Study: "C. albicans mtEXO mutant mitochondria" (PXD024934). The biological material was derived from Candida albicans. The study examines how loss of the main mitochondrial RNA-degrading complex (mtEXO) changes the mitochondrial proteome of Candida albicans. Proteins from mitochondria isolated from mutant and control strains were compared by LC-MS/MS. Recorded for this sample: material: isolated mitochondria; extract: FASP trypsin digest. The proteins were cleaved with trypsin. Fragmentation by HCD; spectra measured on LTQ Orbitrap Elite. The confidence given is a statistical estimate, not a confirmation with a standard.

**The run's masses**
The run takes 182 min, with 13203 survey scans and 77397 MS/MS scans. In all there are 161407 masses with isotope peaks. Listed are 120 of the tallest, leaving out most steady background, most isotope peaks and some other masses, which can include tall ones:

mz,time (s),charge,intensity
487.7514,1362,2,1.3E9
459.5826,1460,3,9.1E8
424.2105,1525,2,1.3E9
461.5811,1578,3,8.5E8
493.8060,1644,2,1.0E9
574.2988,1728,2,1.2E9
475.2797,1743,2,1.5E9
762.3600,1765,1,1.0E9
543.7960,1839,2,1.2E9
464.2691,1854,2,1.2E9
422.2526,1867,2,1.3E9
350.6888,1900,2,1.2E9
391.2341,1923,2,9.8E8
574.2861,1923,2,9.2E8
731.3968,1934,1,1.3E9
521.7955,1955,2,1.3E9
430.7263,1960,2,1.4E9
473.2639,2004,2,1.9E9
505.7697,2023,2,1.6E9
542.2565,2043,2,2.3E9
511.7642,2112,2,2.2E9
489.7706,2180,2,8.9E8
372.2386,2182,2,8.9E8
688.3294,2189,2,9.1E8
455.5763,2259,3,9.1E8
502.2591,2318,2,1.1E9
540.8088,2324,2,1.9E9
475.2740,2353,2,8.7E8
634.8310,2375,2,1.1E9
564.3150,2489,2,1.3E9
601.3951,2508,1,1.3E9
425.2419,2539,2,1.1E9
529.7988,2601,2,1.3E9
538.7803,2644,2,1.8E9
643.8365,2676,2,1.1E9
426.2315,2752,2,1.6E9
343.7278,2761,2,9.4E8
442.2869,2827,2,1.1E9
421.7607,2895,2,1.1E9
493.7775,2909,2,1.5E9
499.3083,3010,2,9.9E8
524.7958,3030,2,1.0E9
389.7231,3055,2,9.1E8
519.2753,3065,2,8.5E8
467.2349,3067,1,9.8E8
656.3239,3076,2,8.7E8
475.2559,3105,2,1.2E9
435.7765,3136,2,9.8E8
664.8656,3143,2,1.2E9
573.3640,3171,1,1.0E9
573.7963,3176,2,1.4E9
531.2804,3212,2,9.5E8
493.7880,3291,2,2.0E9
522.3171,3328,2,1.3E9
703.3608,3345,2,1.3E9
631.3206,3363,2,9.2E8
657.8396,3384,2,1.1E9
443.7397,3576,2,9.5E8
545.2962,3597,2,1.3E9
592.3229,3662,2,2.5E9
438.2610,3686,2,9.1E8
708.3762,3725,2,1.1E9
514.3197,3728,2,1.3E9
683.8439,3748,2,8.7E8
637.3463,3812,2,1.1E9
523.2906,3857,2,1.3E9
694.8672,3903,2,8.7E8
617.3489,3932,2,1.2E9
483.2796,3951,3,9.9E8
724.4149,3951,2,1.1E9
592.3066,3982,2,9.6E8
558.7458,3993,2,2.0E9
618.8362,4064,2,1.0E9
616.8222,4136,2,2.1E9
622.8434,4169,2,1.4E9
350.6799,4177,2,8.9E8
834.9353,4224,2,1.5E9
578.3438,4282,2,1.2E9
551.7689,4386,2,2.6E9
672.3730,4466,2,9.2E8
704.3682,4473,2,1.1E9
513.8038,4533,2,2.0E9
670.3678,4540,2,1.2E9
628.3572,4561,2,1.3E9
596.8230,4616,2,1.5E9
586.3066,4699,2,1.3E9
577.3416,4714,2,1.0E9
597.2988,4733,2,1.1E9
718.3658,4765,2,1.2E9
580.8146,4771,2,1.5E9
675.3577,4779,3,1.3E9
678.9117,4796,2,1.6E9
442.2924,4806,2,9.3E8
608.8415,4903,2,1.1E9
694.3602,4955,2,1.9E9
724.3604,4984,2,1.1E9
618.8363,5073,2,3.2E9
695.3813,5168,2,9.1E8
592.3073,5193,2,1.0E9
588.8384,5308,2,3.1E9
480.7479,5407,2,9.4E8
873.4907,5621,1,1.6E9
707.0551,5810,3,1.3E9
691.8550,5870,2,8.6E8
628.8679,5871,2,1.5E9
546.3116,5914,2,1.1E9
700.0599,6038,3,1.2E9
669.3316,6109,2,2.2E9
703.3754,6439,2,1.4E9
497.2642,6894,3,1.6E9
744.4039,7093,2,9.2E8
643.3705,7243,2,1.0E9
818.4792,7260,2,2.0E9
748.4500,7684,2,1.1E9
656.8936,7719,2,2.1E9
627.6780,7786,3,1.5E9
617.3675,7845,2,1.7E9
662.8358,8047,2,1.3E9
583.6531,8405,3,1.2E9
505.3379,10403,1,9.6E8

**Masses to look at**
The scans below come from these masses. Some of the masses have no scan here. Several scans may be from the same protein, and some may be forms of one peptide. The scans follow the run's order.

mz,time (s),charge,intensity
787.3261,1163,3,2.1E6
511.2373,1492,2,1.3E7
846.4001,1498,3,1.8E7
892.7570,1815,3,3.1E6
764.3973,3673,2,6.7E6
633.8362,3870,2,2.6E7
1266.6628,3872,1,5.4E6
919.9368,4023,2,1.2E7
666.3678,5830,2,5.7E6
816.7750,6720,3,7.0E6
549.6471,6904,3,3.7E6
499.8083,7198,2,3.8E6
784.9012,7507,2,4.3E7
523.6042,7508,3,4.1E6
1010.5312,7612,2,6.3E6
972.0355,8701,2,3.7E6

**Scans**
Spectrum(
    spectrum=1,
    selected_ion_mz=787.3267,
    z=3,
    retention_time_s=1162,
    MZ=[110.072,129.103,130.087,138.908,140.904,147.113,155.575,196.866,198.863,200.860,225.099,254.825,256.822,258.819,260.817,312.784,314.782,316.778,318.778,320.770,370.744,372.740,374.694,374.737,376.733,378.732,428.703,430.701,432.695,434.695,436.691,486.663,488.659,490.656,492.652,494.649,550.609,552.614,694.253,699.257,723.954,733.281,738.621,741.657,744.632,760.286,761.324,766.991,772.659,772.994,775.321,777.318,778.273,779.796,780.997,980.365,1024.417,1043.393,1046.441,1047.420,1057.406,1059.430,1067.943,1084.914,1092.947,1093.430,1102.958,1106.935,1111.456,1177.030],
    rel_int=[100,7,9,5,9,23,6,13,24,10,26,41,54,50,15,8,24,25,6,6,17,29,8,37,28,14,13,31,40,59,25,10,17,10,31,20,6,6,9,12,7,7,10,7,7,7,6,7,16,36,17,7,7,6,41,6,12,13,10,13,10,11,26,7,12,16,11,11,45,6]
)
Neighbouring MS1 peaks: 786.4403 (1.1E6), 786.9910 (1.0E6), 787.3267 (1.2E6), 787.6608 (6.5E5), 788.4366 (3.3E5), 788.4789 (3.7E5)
Matches: no confident match

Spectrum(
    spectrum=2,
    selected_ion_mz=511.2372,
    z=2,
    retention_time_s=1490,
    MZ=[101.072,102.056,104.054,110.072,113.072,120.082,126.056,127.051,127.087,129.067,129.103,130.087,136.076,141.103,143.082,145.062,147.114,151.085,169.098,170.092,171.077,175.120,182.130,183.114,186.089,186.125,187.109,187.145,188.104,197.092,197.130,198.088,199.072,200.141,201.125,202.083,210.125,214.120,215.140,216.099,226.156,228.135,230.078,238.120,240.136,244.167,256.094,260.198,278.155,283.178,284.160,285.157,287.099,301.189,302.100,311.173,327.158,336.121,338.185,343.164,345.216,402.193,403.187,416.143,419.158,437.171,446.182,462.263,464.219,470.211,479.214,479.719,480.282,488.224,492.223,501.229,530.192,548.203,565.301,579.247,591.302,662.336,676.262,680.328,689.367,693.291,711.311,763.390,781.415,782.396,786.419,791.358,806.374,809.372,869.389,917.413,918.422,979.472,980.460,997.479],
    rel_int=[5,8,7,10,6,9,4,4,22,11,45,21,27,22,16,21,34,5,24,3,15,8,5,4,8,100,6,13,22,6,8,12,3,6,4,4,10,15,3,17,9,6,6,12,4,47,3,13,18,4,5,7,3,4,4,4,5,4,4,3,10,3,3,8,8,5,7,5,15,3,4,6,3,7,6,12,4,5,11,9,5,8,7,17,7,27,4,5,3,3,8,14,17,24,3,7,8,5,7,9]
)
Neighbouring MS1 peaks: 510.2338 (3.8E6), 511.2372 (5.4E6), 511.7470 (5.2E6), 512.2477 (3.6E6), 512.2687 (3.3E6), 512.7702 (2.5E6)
Matches:
- NTINDGEMK (0.99)
From: Heat shock protein HSP70 (HSP70, P41797)
Peaks accounted for: imm E (102.056), imm M (104.054), y1-H2O (129.103), y1-NH3 (130.087), y1 (147.114), a2 (188.104), b2-H2O (198.088), b2-NH3 (199.072), b2 (216.099), y2 (278.155), int. NDG (287.099), a3 (301.189), int. DGE (302.100), b3-H2O (311.173), int. IND (343.164), int. NDGE (416.143), y4 (464.219), y5 (579.247), y6-NH3 (676.262), y6 (693.291), y7 (806.374)

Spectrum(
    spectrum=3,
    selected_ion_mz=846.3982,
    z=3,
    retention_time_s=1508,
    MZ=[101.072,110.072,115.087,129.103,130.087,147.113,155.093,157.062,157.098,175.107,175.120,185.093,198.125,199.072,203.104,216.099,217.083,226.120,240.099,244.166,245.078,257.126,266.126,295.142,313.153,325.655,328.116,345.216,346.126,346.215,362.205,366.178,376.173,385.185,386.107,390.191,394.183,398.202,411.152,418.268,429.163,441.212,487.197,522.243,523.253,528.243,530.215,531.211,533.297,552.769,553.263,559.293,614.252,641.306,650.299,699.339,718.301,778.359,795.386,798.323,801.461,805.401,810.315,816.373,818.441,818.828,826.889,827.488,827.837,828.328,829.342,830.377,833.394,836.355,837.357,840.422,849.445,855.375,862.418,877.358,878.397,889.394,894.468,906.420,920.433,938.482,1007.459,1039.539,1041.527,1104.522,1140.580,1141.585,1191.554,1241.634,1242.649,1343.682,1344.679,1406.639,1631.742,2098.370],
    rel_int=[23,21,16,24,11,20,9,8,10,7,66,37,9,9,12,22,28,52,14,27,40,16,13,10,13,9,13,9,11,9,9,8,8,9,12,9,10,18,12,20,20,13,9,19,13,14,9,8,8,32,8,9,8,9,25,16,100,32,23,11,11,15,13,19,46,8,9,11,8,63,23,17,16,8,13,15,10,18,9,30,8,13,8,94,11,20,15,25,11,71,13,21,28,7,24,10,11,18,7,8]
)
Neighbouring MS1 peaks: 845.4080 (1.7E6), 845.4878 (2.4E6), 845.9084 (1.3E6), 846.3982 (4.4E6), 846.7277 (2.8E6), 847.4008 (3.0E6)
Matches:
- HQQQQQQPQSQSPSDSNADGTLK (0.99)
From: a variant or close relative of Guanine nucleotide-binding protein subunit alpha (GPA2, A0A1D8PJG1)
Peaks accounted for: imm Q (101.072), imm H (110.072), y1-H2O (129.103), y1-NH3 (130.087), y1 (147.113), b2 (266.126), int. PQS-H2O (295.142), int. PQS (313.153), b5^2+ (325.655), b3-H2O (376.173), int. QQQ (385.185), b3 (394.183), y4 (418.268), int. QPQS (441.212), b4 (522.243), int. PQSQS (528.243), y5 (533.297), y11^2+ (552.769), b5 (650.299), b6 (778.359), y8 (805.401), y16^2+ (816.373), b7-NH3 (889.394), b7 (906.420), y9 (920.433), y10 (1007.459), y11 (1104.522), y12 (1191.554), y14 (1406.639), y16 (1631.742)

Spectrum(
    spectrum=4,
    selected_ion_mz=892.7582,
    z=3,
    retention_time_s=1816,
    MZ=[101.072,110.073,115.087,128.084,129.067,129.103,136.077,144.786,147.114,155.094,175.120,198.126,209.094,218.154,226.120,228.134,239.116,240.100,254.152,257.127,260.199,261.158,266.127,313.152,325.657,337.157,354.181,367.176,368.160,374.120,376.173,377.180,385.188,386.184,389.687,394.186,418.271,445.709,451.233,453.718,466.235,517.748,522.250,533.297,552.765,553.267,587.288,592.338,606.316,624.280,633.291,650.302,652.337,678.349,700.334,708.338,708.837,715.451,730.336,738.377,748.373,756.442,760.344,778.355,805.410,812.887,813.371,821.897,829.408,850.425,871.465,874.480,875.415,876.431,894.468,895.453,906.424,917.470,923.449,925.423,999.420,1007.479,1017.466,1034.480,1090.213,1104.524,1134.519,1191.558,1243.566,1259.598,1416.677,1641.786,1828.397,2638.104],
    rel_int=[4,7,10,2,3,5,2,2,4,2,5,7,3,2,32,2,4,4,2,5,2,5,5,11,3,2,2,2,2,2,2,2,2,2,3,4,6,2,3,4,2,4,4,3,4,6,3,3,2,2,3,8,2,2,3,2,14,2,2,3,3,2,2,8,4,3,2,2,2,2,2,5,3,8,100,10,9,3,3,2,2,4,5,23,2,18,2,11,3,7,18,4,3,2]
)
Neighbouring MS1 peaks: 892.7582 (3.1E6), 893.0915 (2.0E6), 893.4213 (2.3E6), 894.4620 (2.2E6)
Matches:
- HQQQQQQQPQPQSPSDSNADGTLK via the M+1 peak (0.99)
From: Guanine nucleotide-binding protein subunit alpha (GPA2, A0A1D8PJG1)
Peaks accounted for: imm Q (101.072), imm H (110.073), y1-H2O (129.103), y1 (147.114), y2 (260.199), b2 (266.127), int. PQS (313.152), b5^2+ (325.657), int. QQP (354.181), b3-H2O (376.173), int. QQQ (385.188), b6^2+ (389.687), b3 (394.186), y4 (418.271), int. QPQP (451.233), b7^2+ (453.718), b8^2+ (517.748), b4 (522.250), y5 (533.297), y11^2+ (552.765), y11^2+ isotope (553.267), b5 (650.302), y14-NH3^2+ (700.334), y14^2+ (708.837), y8 (805.410), y16-NH3^2+ (812.887), y17-H2O^2+ (876.431), b7 (906.424), y10 (1007.479), b8-NH3 (1017.466), b8 (1034.480), y11 (1104.524), y12 (1191.558), b10 (1259.598), y14 (1416.677), y16 (1641.786)

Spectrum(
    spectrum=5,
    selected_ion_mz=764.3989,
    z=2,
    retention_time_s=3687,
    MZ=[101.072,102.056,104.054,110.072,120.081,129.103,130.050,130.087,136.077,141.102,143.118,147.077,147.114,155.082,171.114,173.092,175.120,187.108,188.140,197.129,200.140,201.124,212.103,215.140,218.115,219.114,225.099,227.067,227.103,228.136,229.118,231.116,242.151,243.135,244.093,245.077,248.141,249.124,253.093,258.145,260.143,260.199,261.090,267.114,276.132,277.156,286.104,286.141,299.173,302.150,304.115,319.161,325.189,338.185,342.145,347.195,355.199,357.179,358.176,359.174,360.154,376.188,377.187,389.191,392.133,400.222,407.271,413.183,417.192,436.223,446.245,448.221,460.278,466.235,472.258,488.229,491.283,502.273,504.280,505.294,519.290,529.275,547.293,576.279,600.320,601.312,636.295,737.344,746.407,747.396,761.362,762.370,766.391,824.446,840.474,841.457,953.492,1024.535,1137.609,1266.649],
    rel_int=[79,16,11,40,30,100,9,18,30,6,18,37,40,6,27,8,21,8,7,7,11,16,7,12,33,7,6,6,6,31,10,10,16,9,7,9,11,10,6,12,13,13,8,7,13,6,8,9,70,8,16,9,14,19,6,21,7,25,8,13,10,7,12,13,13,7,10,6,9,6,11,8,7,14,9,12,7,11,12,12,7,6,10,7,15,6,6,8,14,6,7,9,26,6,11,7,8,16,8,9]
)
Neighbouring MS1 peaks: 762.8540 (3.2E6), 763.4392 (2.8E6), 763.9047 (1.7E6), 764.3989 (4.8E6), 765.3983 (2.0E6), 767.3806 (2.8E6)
Matches:
- MKEIAEGYLGSTVK via the M+2 peak (0.75)
From: Heat shock protein HSP70 (HSP70, P41797), if the peptide is right
Peaks accounted for: imm E (102.056), imm M (104.054), y1-H2O (129.103), y1-NH3 (130.087), imm Y (136.077), y1 (147.114), b2 (260.143), b3 (389.191), y5 (491.283), b4 (502.273), y8 (824.446), y9 (953.492), y10 (1024.535), y11 (1137.609), y12 (1266.649)

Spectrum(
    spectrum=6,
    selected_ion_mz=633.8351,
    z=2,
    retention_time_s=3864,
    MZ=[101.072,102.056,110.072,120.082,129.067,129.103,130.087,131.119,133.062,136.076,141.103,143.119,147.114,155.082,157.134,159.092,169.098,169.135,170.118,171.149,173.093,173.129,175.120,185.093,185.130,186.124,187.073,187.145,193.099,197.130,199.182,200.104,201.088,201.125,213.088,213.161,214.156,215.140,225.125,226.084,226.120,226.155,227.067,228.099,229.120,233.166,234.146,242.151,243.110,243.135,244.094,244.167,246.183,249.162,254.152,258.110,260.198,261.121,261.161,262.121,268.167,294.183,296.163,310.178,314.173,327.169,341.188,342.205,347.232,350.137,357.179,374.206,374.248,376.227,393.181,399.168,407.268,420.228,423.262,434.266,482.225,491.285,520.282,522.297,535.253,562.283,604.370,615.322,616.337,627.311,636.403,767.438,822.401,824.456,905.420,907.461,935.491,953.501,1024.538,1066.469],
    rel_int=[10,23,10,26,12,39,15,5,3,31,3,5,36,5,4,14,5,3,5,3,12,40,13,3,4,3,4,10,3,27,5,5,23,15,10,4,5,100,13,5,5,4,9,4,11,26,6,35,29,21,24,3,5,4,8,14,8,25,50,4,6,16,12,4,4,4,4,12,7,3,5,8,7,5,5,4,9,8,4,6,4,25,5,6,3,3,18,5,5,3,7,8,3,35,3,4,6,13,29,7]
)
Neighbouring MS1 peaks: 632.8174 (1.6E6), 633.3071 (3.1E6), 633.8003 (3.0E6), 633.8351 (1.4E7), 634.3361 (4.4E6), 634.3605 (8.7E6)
Matches:
- EIAEGYLGSTVK (0.99)
From: Heat shock protein HSP70 (HSP70, P41797)
Peaks accounted for: a1 (102.056), y1-H2O (129.103), y1-NH3 (130.087), imm Y (136.076), y1 (147.114), a2 (215.140), b2-H2O (225.125), b2 (243.135), y2 (246.183), int. AEG (258.110), b3-H2O (296.163), b3 (314.173), y3 (347.232), int. EGY (350.137), y4 (434.266), b5-H2O (482.225), y5 (491.285), y6 (604.370), y7 (767.438), y8 (824.456), y9-H2O (935.491), y9 (953.501), y10 (1024.538)

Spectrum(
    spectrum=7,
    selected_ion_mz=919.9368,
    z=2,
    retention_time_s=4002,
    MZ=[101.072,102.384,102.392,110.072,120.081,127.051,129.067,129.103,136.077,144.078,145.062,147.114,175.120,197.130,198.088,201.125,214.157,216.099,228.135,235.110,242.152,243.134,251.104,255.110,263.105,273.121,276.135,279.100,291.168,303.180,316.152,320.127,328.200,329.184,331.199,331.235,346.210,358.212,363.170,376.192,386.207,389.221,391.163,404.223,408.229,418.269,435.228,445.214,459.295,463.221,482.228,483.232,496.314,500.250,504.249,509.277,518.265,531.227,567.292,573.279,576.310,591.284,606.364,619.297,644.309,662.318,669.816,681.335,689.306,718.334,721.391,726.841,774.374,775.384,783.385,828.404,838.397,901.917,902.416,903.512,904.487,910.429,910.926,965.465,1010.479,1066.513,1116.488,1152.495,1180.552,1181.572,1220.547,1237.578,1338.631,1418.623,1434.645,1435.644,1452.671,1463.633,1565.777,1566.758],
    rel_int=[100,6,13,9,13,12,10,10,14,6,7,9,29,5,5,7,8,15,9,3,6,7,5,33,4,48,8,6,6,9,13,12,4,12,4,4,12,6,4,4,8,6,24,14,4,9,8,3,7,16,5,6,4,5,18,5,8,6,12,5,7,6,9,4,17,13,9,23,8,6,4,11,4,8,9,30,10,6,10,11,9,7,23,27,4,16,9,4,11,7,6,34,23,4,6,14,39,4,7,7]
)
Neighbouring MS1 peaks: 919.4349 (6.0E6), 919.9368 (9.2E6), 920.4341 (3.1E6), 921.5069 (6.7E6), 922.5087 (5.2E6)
Matches: unassigned

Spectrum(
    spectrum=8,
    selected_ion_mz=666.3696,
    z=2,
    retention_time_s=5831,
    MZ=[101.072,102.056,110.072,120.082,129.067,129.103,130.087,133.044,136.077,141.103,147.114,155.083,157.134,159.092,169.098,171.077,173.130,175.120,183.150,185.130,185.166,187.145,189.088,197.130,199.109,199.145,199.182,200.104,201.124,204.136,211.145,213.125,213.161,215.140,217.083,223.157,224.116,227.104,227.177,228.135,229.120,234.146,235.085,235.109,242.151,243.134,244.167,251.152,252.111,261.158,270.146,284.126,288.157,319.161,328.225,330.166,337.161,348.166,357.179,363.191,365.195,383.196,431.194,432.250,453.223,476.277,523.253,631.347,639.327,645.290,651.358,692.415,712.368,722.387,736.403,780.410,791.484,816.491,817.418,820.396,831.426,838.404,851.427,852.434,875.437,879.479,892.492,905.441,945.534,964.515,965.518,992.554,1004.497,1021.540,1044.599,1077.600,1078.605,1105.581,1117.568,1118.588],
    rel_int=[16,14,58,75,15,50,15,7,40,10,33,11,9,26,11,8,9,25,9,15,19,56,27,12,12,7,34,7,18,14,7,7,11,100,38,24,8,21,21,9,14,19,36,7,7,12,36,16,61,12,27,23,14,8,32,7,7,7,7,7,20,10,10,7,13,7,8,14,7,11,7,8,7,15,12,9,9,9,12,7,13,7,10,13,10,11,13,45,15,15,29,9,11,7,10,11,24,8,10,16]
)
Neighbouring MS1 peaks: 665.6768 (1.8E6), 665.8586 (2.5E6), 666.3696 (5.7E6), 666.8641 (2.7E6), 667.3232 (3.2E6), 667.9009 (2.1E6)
Matches:
- TLIVPGEVFDNK (0.99)
From: Aminotransferase class I/classII large domain-containing protein (CAALFM_CR00130CA, A0A1D8PRL8)
Peaks accounted for: imm E (102.056), imm F (120.082), y1-H2O (129.103), y1-NH3 (130.087), y1 (147.114), a2 (187.145), b2-H2O (197.130), b2 (215.140), y2 (261.158), int. PGE (284.126), b3 (328.225), int. VPGE (383.196), y8^2+ (453.223), y4 (523.253), int. PGEVFD (645.290), y8 (905.441)
Probable co-eluting peptide: NHLLDATEIFR, 2+, precursor 664.86. Ions: y1 (175.120), b2 (252.111), b3 (365.195), y6 (736.403), y7 (851.427), y8 (964.515), y9 (1077.600)

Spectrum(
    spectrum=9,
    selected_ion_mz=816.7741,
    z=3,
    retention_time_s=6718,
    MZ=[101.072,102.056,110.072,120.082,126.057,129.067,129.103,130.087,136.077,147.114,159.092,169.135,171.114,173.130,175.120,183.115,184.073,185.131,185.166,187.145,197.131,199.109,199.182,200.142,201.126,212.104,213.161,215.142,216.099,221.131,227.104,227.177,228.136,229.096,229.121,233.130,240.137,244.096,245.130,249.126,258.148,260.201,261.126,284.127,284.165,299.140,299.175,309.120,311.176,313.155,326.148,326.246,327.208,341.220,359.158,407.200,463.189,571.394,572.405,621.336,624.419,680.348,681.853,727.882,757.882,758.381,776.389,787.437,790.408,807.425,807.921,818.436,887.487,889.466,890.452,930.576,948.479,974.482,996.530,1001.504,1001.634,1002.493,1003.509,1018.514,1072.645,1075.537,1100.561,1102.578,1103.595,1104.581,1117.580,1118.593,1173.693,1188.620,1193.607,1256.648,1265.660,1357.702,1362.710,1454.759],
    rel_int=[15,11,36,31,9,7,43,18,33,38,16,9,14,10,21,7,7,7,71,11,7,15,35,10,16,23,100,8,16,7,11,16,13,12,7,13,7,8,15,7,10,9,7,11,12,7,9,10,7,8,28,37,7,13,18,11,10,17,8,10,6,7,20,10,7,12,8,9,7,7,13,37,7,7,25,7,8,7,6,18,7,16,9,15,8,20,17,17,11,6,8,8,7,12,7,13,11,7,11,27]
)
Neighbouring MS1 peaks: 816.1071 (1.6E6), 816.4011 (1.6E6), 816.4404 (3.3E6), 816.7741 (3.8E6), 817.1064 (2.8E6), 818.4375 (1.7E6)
Matches:
- LVIINNPNNPTGVVWGHTIMEK via the M+2 peak (0.98)
From: Aminotransferase class I/classII large domain-containing protein (CAALFM_CR00130CA, A0A1D8PRL8)
Peaks accounted for: imm E (102.056), imm H (110.072), y1-H2O (129.103), y1-NH3 (130.087), y1 (147.114), imm W (159.092), a2 (185.166), b2 (213.161), y2-H2O (258.148), int. NPT (313.155), int. NNP (326.148), b3 (326.246), int. IIN (341.220), y3 (407.200), y5 (621.336), y13^2+ (727.882), y14-NH3^2+ (776.389), y16^2+ (890.452), y9 (1100.561), y20^2+ (1117.580), y11 (1256.648), y12 (1357.702), y13 (1454.759)

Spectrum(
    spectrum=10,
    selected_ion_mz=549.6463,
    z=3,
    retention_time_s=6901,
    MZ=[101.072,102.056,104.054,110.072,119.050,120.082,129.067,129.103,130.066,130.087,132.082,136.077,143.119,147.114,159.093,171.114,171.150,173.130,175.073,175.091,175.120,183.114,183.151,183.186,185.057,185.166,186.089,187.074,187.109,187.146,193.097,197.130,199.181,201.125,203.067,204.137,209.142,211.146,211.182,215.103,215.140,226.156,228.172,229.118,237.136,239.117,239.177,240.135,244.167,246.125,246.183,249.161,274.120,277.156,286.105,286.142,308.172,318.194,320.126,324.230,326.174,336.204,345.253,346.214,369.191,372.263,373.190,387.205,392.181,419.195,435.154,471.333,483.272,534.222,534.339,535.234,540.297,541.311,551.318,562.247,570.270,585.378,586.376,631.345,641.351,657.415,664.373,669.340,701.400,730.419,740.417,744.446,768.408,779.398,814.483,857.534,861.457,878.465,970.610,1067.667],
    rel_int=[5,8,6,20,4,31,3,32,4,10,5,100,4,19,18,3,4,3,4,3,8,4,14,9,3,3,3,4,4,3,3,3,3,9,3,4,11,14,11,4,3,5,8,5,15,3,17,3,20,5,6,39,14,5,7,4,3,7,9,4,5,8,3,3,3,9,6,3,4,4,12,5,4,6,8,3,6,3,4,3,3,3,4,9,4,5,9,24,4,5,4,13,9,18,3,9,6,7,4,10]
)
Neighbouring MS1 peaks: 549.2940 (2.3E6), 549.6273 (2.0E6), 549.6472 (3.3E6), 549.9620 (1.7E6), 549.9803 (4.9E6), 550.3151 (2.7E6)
Matches:
- YIDSTPLLSWVKPK (0.99)
From: Aminotransferase class I/classII large domain-containing protein (CAALFM_CR00130CA, A0A1D8PRL8)
Peaks accounted for: y1-H2O (129.103), y1-NH3 (130.087), imm Y (136.077), y1 (147.114), imm W (159.093), y2-H2O (226.156), y2 (244.167), a2 (249.161), b2 (277.156), int. STP (286.142), int. PLL (324.230), y3 (372.263), int. SWV (373.190), int. LSW (387.205), b3 (392.181), y4 (471.333), y9^2+ (534.339), b5-H2O (562.247), y5 (657.415), y6 (744.446), y7 (857.534), y8 (970.610), y9 (1067.667)
Probable co-eluting peptide: HVVFGEVVDGFDVVK, 3+, precursor 549.29. Ions: b2 (237.136), y2 (246.183), b3 (336.204), y3 (345.253), b4 (483.272), b5 (540.297), y6 (664.373), b6 (669.340), b7 (768.408), y7 (779.398), y8 (878.465)

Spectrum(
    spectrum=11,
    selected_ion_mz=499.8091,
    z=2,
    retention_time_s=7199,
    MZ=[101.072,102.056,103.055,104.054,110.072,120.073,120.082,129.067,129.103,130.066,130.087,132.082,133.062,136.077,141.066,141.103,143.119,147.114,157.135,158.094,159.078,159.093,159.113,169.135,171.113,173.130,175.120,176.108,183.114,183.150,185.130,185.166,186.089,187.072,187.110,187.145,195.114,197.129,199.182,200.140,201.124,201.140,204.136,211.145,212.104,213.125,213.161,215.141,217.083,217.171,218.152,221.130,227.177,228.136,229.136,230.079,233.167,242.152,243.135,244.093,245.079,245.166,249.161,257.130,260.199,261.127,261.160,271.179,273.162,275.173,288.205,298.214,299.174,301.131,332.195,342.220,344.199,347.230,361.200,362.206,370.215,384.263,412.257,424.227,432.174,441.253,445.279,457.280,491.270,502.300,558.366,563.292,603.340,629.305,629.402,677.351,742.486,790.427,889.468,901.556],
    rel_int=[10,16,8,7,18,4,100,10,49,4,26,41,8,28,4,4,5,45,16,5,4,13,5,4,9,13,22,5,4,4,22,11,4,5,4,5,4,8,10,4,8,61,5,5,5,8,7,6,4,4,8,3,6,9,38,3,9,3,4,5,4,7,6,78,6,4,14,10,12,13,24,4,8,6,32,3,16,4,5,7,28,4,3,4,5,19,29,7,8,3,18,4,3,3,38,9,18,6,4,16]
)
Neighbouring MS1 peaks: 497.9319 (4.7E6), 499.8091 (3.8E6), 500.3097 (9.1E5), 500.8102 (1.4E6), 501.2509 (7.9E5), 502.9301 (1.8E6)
Matches: unidentified

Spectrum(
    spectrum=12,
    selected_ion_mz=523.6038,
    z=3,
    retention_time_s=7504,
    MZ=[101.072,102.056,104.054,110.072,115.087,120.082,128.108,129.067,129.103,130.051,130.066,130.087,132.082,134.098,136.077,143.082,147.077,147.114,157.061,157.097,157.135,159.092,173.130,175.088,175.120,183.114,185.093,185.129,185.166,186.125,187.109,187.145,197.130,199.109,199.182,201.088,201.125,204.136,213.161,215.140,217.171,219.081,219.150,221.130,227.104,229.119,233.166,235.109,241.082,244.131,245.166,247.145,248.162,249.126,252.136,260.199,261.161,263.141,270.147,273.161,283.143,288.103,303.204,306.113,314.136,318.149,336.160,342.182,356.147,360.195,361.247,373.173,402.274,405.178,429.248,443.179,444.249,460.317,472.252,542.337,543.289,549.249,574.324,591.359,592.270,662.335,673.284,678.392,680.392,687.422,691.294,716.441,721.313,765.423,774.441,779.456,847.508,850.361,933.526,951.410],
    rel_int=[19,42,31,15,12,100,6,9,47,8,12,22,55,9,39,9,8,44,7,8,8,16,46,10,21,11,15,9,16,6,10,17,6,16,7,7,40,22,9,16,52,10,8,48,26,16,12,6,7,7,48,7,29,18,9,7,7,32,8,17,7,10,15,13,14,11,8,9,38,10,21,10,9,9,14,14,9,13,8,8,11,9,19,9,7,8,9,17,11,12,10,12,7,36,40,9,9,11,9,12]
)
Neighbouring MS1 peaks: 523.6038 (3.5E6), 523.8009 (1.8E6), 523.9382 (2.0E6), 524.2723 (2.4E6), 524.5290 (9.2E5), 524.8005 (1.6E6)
Matches:
- TFSPEEISSMVLTK (0.99)
From: Heat shock protein HSP70 (HSP70, P41797)
Peaks accounted for: imm E (102.056), imm M (104.054), imm F (120.082), y1-H2O (129.103), y1-NH3 (130.087), y1 (147.114), a2 (221.130), y2 (248.162), b2 (249.126), int. SSM-H2O (288.103), int. SSM (306.113), int. SPE (314.136), b3-H2O (318.149), b3 (336.160), int. PEE (356.147), y3 (361.247), int. SPEE (443.179), y4 (460.317), y5-NH3 (574.324), y5 (591.359), b6-H2O (673.284), y6 (678.392), b6 (691.294), y7 (765.423)

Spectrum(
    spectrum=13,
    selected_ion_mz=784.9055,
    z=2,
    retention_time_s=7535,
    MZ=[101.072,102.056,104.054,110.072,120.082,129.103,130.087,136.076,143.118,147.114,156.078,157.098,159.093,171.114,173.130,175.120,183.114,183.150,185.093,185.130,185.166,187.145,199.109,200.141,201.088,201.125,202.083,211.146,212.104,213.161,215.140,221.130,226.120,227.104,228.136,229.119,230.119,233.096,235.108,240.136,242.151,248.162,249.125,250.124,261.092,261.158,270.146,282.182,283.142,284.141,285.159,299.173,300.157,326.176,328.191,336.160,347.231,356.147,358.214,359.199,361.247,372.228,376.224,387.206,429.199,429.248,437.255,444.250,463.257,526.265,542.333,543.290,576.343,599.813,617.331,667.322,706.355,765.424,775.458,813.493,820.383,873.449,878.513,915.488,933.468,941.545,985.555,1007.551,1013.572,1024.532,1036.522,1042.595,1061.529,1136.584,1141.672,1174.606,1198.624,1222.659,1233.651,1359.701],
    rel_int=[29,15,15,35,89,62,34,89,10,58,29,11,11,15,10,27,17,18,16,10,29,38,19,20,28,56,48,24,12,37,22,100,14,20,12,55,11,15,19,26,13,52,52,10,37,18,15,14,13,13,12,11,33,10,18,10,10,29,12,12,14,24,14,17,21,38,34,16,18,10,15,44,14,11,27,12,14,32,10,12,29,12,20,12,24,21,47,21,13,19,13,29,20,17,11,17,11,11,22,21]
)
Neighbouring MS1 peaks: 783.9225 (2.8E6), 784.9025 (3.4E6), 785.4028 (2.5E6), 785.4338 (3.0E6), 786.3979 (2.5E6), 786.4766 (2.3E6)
The same neutral mass as scan 12, at another charge. The peaks in common include scan 12's b2, b3, y1, y2, y3 and y7.
Matches:
- TFSPEEISSMVLTK (0.99)
From: Heat shock protein HSP70 (HSP70, P41797)
Peaks accounted for: imm E (102.056), imm M (104.054), imm F (120.082), y1-H2O (129.103), y1-NH3 (130.087), y1 (147.114), a2 (221.130), y2 (248.162), b2 (249.125), b3 (336.160), int. PEE (356.147), y3 (361.247), y11^2+ (617.331), y7 (765.424), y8 (878.513), y9 (1007.551), y10 (1136.584), y11 (1233.651)

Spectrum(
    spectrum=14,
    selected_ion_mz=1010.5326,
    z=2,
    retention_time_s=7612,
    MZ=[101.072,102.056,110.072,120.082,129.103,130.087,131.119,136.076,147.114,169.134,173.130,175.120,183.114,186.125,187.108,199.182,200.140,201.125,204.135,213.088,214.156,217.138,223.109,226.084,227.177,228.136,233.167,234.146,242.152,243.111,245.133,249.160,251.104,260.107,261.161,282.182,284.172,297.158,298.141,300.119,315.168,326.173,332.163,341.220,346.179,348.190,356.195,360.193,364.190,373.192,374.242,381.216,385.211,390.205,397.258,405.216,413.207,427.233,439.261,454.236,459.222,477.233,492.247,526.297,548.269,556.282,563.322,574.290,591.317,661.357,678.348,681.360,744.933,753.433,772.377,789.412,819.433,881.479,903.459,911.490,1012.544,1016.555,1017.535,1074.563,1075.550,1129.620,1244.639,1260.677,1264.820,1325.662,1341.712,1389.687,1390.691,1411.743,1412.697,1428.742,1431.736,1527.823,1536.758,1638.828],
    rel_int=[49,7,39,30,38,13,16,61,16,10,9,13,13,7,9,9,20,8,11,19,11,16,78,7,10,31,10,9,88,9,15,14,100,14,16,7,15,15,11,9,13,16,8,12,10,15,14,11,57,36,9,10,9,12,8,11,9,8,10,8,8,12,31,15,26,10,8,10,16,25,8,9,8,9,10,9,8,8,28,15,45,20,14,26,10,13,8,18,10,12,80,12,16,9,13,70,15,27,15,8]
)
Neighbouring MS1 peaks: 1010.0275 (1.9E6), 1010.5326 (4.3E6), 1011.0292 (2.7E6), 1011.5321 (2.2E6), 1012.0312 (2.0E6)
Matches: no confident match
Several fragments fit a peptide of similar m/z: IMQLFESVYGNTIELHK, 2+, precursor 1011.53. Ions: y1 (147.114), b2 (245.133), y2 (284.172), b3 (373.192), y3 (397.258), y4 (526.297), y8 (911.490), y9 (1074.563)

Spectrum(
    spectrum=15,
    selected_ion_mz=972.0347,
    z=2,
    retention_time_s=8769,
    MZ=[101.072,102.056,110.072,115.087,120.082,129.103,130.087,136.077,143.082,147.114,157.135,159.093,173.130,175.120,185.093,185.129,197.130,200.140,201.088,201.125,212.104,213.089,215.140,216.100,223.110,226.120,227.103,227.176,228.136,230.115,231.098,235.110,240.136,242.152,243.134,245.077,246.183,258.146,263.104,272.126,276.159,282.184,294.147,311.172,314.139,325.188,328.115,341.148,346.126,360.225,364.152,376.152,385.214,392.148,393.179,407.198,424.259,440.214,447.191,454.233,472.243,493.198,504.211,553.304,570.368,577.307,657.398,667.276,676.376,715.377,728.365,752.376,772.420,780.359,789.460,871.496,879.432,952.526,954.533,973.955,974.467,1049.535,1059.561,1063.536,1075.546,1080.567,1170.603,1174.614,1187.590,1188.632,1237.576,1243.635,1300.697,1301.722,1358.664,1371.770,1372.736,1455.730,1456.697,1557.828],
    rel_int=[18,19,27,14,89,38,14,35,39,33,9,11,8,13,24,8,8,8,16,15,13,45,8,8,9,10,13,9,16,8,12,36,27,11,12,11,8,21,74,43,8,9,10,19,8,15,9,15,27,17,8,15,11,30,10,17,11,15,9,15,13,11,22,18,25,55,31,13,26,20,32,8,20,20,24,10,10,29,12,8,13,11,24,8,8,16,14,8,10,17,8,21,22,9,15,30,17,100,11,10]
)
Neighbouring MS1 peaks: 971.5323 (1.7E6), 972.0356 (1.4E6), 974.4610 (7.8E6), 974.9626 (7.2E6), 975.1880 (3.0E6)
Matches: no peptide assigned

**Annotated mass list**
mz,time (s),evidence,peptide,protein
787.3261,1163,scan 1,unassigned,-
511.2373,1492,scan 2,NTINDGEMK,HSP70
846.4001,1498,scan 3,HQQQQQQPQSQSPSDSNADGTLK,a variant or close relative of GPA2
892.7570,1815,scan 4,HQQQQQQQPQPQSPSDSNADGTLK via the M+1 peak,GPA2
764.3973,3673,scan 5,MKEIAEGYLGSTVK via the M+2 peak (uncertain),"HSP70, if the peptide is right"
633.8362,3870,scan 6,EIAEGYLGSTVK,HSP70
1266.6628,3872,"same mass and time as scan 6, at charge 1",EIAEGYLGSTVK,HSP70
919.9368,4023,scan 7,unassigned,-
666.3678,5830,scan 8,TLIVPGEVFDNK,Aminotransferase class I/classII large domain-containing protein (A0A1D8PRL8)
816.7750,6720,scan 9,LVIINNPNNPTGVVWGHTIMEK via the M+2 peak,Aminotransferase class I/classII large domain-containing protein (A0A1D8PRL8)
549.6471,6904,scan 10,YIDSTPLLSWVKPK,Aminotransferase class I/classII large domain-containing protein (A0A1D8PRL8)
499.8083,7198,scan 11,unassigned,-
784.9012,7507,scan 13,TFSPEEISSMVLTK,HSP70
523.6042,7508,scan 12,TFSPEEISSMVLTK,HSP70
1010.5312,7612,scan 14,unassigned,-
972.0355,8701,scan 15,unassigned,-

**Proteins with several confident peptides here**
- Scans 2, 6, 12 and 13: 3 peptides of Heat shock protein HSP70 (HSP70, P41797). These scans cover residues 111-124, 127-138 and 550-558 of its 656 residues. Scan 5 may belong here too.
- Scans 3 and 4: 2 peptides of Guanine nucleotide-binding protein subunit alpha (GPA2, A0A1D8PJG1) or of its close relatives.
- Scans 8, 9 and 10: 3 peptides of Aminotransferase class I/classII large domain-containing protein (CAALFM_CR00130CA, A0A1D8PRL8). These scans cover residues 167-188, 306-319 and 348-359 of its 390 residues.